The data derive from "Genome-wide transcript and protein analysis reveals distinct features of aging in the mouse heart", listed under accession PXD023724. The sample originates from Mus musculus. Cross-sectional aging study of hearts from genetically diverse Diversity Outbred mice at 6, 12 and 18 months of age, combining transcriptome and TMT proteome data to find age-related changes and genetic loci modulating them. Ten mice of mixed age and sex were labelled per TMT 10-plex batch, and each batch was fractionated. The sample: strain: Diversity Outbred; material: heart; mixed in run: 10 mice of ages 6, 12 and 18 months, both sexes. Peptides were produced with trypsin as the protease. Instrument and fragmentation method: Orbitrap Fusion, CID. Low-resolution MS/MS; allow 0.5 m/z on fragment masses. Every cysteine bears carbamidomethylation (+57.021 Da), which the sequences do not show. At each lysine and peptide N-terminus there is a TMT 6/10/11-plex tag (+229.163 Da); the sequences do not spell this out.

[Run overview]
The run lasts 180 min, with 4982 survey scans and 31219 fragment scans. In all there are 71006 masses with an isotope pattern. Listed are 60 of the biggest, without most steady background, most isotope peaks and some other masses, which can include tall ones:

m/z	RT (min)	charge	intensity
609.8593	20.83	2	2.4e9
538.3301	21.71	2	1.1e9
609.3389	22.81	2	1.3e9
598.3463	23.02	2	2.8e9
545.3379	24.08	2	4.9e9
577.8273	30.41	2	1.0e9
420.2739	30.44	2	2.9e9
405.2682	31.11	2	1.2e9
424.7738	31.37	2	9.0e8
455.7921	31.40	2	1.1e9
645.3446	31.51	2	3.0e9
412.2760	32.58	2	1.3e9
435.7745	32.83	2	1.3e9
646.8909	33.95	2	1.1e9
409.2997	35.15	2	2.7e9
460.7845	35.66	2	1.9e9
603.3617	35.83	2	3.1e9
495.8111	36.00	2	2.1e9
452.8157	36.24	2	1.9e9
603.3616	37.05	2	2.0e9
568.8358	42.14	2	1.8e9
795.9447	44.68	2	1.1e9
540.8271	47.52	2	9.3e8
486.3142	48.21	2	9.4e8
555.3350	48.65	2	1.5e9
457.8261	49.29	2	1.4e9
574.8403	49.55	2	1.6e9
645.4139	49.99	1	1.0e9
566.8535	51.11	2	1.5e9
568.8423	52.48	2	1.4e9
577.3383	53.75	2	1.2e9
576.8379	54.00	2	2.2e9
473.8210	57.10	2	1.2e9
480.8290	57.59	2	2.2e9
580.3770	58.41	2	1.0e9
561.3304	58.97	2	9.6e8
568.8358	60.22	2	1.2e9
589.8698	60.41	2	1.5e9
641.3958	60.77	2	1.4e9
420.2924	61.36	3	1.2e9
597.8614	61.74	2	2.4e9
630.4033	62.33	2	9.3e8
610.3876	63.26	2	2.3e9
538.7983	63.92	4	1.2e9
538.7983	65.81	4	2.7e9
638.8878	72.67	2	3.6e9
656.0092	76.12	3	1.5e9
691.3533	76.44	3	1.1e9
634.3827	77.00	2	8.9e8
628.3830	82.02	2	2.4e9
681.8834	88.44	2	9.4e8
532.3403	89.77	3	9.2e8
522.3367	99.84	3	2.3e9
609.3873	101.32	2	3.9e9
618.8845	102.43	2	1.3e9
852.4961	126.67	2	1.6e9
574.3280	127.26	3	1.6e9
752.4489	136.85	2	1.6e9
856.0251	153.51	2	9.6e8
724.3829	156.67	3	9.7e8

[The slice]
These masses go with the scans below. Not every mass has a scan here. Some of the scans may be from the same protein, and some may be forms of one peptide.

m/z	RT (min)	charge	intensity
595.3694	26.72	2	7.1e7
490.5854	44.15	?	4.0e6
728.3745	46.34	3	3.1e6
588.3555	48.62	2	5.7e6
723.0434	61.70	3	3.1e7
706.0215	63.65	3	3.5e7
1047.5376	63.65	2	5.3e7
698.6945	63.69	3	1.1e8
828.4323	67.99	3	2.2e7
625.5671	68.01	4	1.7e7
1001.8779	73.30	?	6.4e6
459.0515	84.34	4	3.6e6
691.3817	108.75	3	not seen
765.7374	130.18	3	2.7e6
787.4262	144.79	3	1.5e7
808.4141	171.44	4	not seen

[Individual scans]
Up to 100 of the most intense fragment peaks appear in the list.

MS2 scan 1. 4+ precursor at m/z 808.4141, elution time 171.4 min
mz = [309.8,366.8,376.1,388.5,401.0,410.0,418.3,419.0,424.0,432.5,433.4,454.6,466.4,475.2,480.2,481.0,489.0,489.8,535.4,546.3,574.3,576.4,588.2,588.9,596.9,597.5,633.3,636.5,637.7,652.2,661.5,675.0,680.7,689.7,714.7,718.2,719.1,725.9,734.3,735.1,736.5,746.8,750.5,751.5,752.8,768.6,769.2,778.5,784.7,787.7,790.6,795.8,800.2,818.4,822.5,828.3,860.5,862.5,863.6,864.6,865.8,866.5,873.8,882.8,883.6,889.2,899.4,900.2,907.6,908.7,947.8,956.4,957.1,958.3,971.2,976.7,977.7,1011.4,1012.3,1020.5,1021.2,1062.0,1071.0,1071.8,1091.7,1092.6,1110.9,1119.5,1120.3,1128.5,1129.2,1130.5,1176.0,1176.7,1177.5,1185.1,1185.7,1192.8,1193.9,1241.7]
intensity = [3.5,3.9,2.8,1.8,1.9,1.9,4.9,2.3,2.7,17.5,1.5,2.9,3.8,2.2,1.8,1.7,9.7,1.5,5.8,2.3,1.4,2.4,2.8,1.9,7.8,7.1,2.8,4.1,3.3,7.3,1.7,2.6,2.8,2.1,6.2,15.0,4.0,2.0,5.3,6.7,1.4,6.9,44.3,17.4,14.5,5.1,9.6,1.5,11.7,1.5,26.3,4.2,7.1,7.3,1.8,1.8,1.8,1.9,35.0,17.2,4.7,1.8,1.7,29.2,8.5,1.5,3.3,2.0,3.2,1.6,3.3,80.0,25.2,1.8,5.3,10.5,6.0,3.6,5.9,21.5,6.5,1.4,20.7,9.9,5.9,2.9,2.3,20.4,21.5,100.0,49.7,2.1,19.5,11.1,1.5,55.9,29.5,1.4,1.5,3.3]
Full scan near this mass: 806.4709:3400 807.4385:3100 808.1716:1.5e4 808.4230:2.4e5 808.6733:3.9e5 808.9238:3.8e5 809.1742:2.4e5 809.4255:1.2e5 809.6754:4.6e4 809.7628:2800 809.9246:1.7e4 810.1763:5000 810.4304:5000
Peak identities:
907.6 y6
718.2 y11²⁺
768.6 y12²⁺
882.8 y14²⁺
956.4 y15²⁺
1020.5 y16²⁺
1071.0 y17²⁺
1128.5 y18²⁺
752.8 y18³⁺
1185.1 y19²⁺
535.4 b3
636.5 b4
750.5 b5
863.6 b6
432.5 b6²⁺
976.7 b7
489.0 b7²⁺
1091.7 b8
1119.5 y18-H2O²⁺ or y18-NH3²⁺
751.5 b5 M+1
864.6 b6 M+1
908.7 y6 M+1
977.7 b7 M+1
1092.6 b8 M+1
Proposed peptide: ASFTNIIDTQFEVTGLLEDHRYEFR
Match confidence: high
Close rivals: none
Source protein: Titin (Ttn, A2ASS6)

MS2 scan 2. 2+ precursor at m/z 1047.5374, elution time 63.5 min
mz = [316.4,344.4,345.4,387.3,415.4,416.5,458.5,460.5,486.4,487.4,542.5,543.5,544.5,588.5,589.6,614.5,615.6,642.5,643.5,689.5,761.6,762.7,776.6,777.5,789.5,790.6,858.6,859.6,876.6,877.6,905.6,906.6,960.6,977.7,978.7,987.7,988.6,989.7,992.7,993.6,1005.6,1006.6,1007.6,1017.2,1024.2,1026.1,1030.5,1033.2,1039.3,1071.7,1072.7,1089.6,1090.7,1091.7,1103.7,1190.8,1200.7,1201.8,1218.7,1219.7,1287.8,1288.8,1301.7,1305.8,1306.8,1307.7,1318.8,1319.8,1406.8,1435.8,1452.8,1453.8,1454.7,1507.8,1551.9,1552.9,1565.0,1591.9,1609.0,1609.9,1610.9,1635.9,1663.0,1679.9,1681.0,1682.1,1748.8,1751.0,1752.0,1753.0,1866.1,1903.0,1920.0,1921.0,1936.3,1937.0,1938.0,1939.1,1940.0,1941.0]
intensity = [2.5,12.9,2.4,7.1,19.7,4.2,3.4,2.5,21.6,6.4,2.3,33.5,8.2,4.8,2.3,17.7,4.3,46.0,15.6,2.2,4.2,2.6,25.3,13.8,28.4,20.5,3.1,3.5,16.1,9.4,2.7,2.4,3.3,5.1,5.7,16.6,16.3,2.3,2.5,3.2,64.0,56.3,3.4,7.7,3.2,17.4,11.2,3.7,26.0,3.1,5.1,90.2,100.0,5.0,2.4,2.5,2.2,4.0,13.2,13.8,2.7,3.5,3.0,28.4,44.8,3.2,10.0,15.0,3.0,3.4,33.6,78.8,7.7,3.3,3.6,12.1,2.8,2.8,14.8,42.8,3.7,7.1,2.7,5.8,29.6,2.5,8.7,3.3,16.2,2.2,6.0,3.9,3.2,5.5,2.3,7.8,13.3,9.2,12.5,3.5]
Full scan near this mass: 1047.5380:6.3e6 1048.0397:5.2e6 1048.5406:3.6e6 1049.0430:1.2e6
Peak identities:
460.5 y4
588.5 y6
689.5 y7
905.6 y9
992.7 y10
1089.6 y11
1218.7 y12
1305.8 y13
1452.8 y14
1551.9 y15
1609.0 y16
1679.9 y17
1751.0 y18
344.4 b1
415.4 b2
486.4 b3
543.5 b4
642.5 b5
789.5 b6
876.6 b7
1005.6 b8
1318.8 b11
1920.0 b18
1071.7 y11-H2O
1200.7 y12-H2O
1201.8 y12-NH3
1287.8 y13-H2O
1435.8 y14-NH3
1591.9 y16-NH3
858.6 b7-H2O
859.6 b7-NH3
987.7 b8-H2O
1301.7 b11-NH3
1903.0 b18-NH3
316.4 a1
387.3 a2
458.5 a3
614.5 a5
761.6 a6
977.7 a8
776.6 y8 or y15²⁺
416.5 b2 M+1
487.4 b3 M+1
544.5 b4 M+1
589.6 y6 M+1
643.5 b5 M+1
877.6 b7 M+1
Proposed peptide: NAAGVFSEPSESTGAITAR
Match confidence: high
Close rivals: none
Source protein: Titin (Ttn, A2ASS6)

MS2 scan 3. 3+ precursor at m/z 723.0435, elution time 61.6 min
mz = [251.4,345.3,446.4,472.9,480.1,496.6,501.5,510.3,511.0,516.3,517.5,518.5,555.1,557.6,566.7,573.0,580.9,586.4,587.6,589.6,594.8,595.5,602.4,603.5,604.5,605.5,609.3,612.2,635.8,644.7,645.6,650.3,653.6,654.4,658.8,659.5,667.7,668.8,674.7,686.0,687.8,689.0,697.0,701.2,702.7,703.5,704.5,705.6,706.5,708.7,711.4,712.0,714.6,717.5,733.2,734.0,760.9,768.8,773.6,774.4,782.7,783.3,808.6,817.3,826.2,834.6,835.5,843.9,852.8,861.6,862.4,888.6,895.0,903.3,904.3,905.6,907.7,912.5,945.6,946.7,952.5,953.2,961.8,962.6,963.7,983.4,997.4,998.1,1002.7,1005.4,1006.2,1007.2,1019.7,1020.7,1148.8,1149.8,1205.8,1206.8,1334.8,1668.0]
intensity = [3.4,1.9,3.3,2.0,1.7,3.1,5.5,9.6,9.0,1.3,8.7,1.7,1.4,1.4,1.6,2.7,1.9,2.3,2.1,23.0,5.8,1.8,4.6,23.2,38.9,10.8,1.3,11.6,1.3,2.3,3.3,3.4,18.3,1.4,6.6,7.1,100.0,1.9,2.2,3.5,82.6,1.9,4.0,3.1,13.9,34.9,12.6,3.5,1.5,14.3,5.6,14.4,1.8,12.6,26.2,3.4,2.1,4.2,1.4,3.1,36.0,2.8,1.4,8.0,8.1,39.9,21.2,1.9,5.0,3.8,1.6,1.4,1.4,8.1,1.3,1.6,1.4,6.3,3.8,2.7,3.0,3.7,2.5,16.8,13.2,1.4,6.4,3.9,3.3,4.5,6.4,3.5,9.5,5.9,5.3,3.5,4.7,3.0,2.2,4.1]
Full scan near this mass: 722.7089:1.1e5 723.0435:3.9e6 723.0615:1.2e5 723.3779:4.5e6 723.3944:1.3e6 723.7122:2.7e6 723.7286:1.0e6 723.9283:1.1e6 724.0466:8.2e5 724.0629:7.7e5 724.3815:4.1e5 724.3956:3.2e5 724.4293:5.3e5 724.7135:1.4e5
Peak identities:
345.3 y3
446.4 y4
517.5 y5
604.5 y6
834.6 y8
962.6 y9
1148.8 y10
501.5 b2
251.4 b2²⁺
602.4 b3
905.6 b6
1019.7 b7
510.3 b7²⁺
1205.8 b8
603.5 b8²⁺
667.7 b9²⁺
782.7 b11²⁺
826.2 b12²⁺
861.6 b13²⁺
961.8 b15²⁺
586.4 y6-H2O
945.6 y9-NH3
472.9 y9-H2O²⁺
1002.7 b7-NH3
817.3 b12-H2O²⁺
903.3 b14-H2O²⁺
703.5 y7 or b4
733.2 y13²⁺ or b10²⁺
717.5 prec-H2O³⁺
518.5 y5 M+1
605.5 y6 M+1
835.5 y8 M+1
946.7 y9-NH3 M+1
963.7 y9 M+1
1020.7 b7 M+1
1149.8 y10 M+1
1206.8 b8 M+1
Proposed peptide: RDTTTTNWQMVSATVAR
Match confidence: high
Close rivals: none
Source protein: Titin (Ttn, A2ASS6)

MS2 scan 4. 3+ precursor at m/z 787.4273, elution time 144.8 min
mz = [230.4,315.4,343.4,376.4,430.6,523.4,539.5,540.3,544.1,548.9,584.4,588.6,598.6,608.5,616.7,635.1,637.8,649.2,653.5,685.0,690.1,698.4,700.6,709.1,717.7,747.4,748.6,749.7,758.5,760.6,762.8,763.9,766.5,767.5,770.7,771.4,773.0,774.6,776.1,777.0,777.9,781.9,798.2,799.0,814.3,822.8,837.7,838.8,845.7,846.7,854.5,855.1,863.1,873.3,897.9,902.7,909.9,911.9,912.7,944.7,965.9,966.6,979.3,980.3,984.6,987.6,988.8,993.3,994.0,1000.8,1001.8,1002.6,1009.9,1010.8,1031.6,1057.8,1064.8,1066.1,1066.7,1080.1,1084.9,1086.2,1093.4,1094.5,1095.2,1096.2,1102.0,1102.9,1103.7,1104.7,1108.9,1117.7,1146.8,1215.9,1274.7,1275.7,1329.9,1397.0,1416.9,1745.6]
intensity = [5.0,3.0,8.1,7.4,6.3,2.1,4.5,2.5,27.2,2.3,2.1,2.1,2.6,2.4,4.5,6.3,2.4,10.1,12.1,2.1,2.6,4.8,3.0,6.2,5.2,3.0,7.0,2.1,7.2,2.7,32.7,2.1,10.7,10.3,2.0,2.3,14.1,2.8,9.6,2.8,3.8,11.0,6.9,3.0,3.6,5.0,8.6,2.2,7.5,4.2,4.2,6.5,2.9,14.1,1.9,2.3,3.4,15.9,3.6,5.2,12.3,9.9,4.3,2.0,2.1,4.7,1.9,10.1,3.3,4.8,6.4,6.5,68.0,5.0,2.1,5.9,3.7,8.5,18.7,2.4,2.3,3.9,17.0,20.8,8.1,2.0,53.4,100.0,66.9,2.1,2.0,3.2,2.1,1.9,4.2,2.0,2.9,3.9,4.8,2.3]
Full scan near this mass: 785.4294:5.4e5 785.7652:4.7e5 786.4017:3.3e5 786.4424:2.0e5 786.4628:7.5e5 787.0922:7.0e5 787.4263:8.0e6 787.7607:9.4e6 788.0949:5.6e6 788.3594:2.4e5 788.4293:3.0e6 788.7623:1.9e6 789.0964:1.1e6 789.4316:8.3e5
Peak identities: nothing assigned
Proposed peptide: unknown

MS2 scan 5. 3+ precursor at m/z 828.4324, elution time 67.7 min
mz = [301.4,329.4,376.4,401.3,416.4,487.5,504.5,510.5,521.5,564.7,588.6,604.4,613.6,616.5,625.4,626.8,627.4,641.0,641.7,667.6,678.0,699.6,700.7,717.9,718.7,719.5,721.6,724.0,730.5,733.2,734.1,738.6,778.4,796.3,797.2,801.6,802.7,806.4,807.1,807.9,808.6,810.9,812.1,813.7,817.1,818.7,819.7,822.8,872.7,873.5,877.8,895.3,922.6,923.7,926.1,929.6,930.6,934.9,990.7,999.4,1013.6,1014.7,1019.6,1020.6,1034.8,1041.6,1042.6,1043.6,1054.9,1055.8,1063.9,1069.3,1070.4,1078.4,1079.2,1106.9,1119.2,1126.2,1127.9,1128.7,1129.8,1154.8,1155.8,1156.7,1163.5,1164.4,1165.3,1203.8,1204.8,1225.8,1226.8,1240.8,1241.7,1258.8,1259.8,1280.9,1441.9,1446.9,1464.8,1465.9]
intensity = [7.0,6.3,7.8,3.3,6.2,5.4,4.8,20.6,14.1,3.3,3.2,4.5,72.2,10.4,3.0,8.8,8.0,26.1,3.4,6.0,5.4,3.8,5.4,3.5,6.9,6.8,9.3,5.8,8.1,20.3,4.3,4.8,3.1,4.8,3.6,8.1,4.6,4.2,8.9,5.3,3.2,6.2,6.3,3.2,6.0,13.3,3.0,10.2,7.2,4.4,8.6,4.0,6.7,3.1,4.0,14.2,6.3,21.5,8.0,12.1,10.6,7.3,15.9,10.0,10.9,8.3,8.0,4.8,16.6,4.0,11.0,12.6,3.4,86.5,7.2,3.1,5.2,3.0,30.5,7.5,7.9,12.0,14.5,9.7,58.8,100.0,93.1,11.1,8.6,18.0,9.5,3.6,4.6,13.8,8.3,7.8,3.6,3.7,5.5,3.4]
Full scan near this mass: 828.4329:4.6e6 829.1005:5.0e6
Peak identities: nothing assigned
Proposed peptide: unidentified

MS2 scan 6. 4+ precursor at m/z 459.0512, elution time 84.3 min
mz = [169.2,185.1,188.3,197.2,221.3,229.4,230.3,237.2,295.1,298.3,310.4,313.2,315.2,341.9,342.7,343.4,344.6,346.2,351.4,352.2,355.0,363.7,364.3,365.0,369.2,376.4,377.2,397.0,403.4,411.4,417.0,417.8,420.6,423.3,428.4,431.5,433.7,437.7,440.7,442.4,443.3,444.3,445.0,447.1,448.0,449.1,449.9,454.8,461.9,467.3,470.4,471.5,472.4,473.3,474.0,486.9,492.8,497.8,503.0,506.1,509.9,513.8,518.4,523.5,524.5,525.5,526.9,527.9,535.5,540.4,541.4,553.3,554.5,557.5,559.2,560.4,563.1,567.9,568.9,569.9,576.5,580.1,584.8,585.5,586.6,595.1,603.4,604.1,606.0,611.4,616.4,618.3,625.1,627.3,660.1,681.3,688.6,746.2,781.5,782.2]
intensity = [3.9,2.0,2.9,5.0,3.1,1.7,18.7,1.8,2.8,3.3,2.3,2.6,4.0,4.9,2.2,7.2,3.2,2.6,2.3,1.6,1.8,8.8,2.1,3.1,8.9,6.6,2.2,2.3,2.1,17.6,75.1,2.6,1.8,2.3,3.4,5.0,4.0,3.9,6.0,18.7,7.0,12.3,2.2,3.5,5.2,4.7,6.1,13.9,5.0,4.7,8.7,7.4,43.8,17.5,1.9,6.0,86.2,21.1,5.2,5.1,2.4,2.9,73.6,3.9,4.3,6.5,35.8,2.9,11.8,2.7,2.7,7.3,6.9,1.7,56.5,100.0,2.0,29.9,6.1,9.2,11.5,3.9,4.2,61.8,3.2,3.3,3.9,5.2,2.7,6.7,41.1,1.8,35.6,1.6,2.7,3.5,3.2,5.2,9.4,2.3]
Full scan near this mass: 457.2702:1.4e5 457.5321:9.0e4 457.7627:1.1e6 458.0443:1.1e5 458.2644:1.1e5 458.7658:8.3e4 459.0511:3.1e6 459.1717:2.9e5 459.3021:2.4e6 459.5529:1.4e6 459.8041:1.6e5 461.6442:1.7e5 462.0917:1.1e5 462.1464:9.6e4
Peak identities:
470.4 y6²⁺
526.9 y7²⁺
576.5 y8²⁺
625.1 y9²⁺
417.0 y9³⁺
497.8 y11³⁺
343.4 b1
472.4 b2
585.5 b3
781.5 b5
444.3 a2
586.6 b3 M+1
Proposed peptide: IEIPVIGRPRPK
Match confidence: high
Close rivals: none
Source protein: Titin (Ttn, A2ASS6)

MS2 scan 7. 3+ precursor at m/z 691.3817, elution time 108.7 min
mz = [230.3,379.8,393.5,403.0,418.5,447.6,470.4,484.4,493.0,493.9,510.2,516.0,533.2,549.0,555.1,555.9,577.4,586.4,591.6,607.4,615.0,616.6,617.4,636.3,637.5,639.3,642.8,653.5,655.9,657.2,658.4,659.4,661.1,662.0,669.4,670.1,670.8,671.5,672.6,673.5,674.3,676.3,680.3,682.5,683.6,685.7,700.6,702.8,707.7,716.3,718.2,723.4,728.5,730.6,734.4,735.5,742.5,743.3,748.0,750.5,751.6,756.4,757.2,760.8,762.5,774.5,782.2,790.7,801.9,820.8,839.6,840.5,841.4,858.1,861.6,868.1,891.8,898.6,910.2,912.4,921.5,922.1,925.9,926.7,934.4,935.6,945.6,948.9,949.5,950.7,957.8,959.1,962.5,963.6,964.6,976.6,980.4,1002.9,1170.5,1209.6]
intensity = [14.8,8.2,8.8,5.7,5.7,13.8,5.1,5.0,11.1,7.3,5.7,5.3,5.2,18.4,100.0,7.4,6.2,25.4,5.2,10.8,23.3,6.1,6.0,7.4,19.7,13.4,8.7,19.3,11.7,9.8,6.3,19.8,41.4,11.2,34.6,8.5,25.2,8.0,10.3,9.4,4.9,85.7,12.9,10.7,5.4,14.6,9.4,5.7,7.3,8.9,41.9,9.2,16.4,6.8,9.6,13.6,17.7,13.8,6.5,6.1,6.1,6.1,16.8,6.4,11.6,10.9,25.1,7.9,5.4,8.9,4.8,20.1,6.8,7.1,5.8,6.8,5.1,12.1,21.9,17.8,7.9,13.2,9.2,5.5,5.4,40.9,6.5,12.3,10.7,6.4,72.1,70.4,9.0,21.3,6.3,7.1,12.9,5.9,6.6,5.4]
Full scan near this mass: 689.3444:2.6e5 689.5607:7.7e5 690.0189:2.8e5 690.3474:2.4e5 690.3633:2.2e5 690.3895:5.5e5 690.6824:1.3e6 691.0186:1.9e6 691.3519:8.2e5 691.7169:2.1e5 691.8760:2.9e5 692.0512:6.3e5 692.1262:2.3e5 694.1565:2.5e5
Peak identities:
976.6 y7
669.4 y10²⁺
734.4 y11²⁺
762.5 y12²⁺
840.5 y14²⁺
735.5 b5
945.6 b7
549.0 b8²⁺
700.6 b11²⁺
757.2 b12²⁺
742.5 y5-H2O
685.7 prec-H2O³⁺
Proposed peptide: YGVGEPLESESLIAK and a sodium ion in place of a proton (+21.982 Da), position not fixed by the fragments
Match confidence: fairly high
Close rivals: none
Source protein: Titin (Ttn, A2ASS6)

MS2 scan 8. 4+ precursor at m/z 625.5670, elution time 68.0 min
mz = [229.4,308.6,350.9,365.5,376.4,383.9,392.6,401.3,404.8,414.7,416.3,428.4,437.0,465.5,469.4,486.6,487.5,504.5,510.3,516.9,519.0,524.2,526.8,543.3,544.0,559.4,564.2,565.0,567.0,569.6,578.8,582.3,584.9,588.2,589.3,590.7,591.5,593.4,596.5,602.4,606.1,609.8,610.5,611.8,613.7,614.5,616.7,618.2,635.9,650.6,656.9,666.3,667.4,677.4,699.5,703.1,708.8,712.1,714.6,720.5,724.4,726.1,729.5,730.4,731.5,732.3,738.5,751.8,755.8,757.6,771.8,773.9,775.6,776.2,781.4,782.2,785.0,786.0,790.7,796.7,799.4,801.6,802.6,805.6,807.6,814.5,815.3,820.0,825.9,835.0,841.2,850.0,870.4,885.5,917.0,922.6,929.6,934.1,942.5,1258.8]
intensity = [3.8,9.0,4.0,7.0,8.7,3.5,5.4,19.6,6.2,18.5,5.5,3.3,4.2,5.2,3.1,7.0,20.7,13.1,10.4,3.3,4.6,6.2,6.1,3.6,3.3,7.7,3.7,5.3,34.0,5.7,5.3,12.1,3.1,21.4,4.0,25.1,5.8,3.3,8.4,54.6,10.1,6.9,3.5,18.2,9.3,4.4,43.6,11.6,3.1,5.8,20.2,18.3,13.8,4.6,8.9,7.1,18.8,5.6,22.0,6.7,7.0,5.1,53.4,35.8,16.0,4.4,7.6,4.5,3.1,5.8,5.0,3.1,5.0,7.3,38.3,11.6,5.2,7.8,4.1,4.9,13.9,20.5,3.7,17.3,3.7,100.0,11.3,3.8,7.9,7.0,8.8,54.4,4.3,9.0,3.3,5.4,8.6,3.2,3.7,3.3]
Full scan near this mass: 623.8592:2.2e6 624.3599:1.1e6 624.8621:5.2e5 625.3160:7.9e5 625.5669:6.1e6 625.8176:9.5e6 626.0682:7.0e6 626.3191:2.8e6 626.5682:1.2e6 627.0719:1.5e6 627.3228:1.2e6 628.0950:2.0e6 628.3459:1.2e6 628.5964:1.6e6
Peak identities:
376.4 y1
504.5 y2
738.5 y4
922.6 y6
510.3 y7²⁺
602.4 y9²⁺
729.5 y11²⁺
786.0 y12²⁺
814.5 y13²⁺
850.0 y14²⁺
885.5 y15²⁺
942.5 y16²⁺
416.3 b2
487.5 b3
616.7 b4
801.6 b6
929.6 b8
807.6 y5-H2O
805.6 y13-H2O²⁺
841.2 y14-H2O²⁺
802.6 b6 M+1
Proposed peptide: VSAENAAGLSEPSPPSAYQK + a calcium ion in place of two protons (+37.947 Da) (site open)
Match confidence: fairly high
Close rivals: none
Source protein: Titin (Ttn, A2ASS6)

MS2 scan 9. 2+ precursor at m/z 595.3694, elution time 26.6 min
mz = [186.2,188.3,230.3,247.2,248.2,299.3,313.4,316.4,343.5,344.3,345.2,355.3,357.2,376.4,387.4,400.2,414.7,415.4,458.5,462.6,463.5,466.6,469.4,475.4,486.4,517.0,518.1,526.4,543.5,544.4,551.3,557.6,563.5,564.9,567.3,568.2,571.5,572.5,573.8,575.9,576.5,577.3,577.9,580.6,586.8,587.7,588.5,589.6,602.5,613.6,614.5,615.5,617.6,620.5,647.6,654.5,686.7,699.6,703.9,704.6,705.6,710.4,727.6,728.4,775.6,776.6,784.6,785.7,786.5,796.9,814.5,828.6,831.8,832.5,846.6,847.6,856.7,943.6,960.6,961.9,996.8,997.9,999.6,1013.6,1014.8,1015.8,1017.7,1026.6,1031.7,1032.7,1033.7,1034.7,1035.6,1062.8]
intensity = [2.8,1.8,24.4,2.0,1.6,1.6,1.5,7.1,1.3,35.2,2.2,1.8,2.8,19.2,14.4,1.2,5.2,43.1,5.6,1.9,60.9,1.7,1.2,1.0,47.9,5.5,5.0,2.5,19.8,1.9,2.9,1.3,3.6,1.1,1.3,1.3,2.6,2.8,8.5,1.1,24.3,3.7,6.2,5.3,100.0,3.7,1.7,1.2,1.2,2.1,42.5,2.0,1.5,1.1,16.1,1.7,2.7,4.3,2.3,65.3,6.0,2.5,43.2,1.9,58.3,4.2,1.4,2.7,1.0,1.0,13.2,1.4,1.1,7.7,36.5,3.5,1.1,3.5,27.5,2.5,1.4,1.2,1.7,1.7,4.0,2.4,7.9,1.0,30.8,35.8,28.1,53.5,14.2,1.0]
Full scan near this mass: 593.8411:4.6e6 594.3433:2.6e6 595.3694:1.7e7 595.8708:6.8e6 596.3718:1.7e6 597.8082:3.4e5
Peak identities:
376.4 y1
463.5 y2
576.5 y3
647.6 y4
704.6 y5
775.6 y6
846.6 y7
344.3 b1
415.4 b2
486.4 b3
543.5 b4
614.5 b5
727.6 b6
814.5 b7
526.4 b4-NH3
316.4 a1
387.4 a2
458.5 a3
699.6 a6
586.8 prec-H2O²⁺
544.4 b4 M+1
615.5 b5 M+1
705.6 y5 M+1
728.4 b6 M+1
776.6 y6 M+1
847.6 y7 M+1
Proposed peptide: NAAGAISK
Match confidence: high
Close rivals: none
Source protein: Titin (Ttn, A2ASS6)

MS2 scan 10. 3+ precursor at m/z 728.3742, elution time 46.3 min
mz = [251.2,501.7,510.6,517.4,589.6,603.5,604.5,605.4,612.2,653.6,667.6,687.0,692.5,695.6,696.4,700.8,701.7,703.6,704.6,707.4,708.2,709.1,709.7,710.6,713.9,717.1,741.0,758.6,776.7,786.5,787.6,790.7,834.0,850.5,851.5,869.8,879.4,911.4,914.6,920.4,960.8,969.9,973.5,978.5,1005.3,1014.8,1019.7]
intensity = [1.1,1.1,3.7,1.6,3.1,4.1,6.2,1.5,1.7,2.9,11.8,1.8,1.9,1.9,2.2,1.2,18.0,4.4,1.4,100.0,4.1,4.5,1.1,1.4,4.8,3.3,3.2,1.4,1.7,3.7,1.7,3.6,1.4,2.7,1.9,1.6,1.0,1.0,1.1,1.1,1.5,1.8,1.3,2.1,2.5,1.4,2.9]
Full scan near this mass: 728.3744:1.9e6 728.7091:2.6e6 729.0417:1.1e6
Relative to scan 3, this peptide measures about 15.99 Da heavier. Recurring here: that scan's b7, b7²⁺, b8²⁺, b9²⁺ and y6. Moved by the same mass, divided by the ion's charge: scan 3's b11²⁺ to 790.7, y8 to 850.5, y9 to 978.5.
Peak identities:
604.5 y6
850.5 y8
978.5 y9
1019.7 b7
510.6 b7²⁺
603.5 b8²⁺
667.6 b9²⁺
790.7 b11²⁺
1005.3 b16²⁺
786.5 b5-H2O
605.4 y6 M+1
787.6 b5-H2O M+1
851.5 y8 M+1
Proposed peptide: RDTTTTNWQM[Oxidation]VSATVAR
Match confidence: high
Close rivals: none
Source protein: Titin (Ttn, A2ASS6)

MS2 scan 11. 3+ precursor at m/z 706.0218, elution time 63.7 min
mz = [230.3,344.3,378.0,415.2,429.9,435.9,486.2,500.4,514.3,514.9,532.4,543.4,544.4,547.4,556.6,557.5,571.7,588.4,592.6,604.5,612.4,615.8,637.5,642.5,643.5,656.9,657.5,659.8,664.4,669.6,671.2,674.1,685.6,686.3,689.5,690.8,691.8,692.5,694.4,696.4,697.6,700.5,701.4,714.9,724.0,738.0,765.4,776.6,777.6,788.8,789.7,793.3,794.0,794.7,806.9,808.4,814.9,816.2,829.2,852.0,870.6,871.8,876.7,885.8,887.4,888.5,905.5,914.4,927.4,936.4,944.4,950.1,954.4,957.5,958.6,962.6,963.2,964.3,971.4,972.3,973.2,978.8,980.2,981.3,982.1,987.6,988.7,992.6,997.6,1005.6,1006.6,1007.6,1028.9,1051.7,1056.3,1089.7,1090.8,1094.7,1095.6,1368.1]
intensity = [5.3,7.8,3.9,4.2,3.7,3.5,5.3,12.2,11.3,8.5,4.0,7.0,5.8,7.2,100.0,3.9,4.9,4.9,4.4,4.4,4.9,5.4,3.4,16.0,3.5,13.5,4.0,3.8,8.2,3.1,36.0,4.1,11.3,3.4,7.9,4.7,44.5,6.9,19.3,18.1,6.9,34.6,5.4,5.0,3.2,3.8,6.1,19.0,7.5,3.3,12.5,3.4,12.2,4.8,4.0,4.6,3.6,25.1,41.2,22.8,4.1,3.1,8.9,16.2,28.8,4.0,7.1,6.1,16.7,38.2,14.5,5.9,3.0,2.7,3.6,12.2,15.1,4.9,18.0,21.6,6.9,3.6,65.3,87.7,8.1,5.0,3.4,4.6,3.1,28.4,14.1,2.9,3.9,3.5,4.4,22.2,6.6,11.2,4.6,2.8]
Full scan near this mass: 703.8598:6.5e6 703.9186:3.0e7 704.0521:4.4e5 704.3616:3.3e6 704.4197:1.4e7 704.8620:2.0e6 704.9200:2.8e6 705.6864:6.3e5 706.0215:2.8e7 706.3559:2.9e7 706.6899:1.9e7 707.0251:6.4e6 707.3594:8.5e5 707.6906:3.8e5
Compared with scan 2, the neutral mass is about 21.98 Da heavier. Shared peaks include that scan's b1, b2, b4, b5, b6, b8, y6 and y7. Shifted by that mass: that scan's y9 to 927.4.
Peak identities:
588.4 y6
689.5 y7
776.6 y8
927.4 y9
556.6 y11²⁺
664.4 y13²⁺
738.0 y14²⁺
816.2 y16²⁺
887.4 y18²⁺
344.3 b1
415.2 b2
543.4 b4
642.5 b5
789.7 b6
1005.6 b8
671.2 b11²⁺
829.2 b15²⁺
885.8 b16²⁺
936.4 b17²⁺
971.4 b18²⁺
514.3 y5-NH3
1094.7 y11-NH3
962.6 b18-H2O²⁺
876.7 b7 or b16-H2O²⁺
700.5 prec-H2O³⁺
643.5 b5 M+1
777.6 y8 M+1
1006.6 b8 M+1
1095.6 y11-NH3 M+1
Proposed peptide: NAAGVFSEPSESTGAITAR plus a sodium ion in place of a proton (+21.982 Da), site not determined
Match confidence: fairly high
Close rivals: none
Source protein: Titin (Ttn, A2ASS6)

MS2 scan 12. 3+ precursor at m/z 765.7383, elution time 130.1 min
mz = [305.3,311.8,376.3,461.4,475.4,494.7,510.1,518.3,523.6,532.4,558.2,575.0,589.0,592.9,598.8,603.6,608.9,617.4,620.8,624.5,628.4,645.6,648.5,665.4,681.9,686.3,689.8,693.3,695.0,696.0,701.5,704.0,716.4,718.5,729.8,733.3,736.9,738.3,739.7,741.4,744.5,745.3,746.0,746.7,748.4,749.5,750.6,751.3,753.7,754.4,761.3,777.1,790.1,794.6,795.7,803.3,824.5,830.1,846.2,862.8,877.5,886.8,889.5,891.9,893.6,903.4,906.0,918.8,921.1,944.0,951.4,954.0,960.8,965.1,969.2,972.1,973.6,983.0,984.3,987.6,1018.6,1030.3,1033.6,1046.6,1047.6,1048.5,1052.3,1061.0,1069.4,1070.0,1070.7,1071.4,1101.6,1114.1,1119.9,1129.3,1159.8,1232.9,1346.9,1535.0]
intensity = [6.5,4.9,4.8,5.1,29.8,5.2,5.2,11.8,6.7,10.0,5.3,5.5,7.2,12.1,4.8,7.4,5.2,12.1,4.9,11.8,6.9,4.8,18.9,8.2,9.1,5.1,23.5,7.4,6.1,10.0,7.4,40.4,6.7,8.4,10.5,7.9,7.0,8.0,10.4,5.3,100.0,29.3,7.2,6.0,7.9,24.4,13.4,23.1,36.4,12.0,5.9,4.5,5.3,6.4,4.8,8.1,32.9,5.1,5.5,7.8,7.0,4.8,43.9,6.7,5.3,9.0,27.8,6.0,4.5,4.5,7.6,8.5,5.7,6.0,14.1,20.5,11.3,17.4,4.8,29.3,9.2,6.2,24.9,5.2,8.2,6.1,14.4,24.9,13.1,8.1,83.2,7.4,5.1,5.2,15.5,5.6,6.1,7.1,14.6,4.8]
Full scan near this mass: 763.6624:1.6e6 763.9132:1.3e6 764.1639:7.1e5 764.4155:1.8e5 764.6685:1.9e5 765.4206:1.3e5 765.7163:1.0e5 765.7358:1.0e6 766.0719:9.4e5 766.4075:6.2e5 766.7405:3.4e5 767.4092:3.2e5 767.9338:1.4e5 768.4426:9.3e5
Peak identities:
648.5 y4
889.5 y7
1018.6 y8
510.1 y8²⁺
1119.9 y9
1232.9 y10
1346.9 y11
738.3 y12²⁺
983.0 y16²⁺
475.4 b6²⁺
532.4 b7²⁺
589.0 b8²⁺
704.0 b10²⁺
1535.0 b12
824.5 b13²⁺
906.0 b14²⁺
987.6 b15²⁺
305.3 y2-NH3
744.5 y5-NH3
1052.3 b16-H2O²⁺
Proposed peptide: TSFRVENLTEGAIYYFR
Match confidence: high
Close rivals: none
Source protein: Titin (Ttn, A2ASS6)

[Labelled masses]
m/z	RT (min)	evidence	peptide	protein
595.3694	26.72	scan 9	NAAGAISK	Ttn
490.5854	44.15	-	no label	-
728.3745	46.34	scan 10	RDTTTTNWQM[Oxidation]VSATVAR	Ttn
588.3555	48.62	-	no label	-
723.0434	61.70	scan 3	RDTTTTNWQMVSATVAR	Ttn
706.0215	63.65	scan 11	NAAGVFSEPSESTGAITAR plus a sodium ion in place of a proton (+21.982 Da), site not determined	Ttn
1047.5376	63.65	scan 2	NAAGVFSEPSESTGAITAR	Ttn
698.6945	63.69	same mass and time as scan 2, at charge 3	NAAGVFSEPSESTGAITAR	Ttn
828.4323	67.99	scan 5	no label	-
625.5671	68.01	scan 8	VSAENAAGLSEPSPPSAYQK plus a calcium ion in place of two protons (+37.947 Da), site not determined	Ttn
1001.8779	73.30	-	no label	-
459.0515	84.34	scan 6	IEIPVIGRPRPK	Ttn
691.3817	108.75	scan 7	YGVGEPLESESLIAK plus a sodium ion in place of a proton (+21.982 Da), site not determined	Ttn
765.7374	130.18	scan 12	TSFRVENLTEGAIYYFR	Ttn
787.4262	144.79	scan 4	no label	-
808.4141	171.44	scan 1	ASFTNIIDTQFEVTGLLEDHRYEFR	Ttn

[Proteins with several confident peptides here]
- Scans 1, 2, 3, 6, 7, 8, 9, 10, 11 and 12: 8 peptides of Titin (Ttn, A2ASS6). These scans cover residues 24277-24301, 24306-24324, 24506-24520, 24600-24619, 25388-25395, 25961-25977, 26120-26131 and 26234-26250 of its 35213 residues.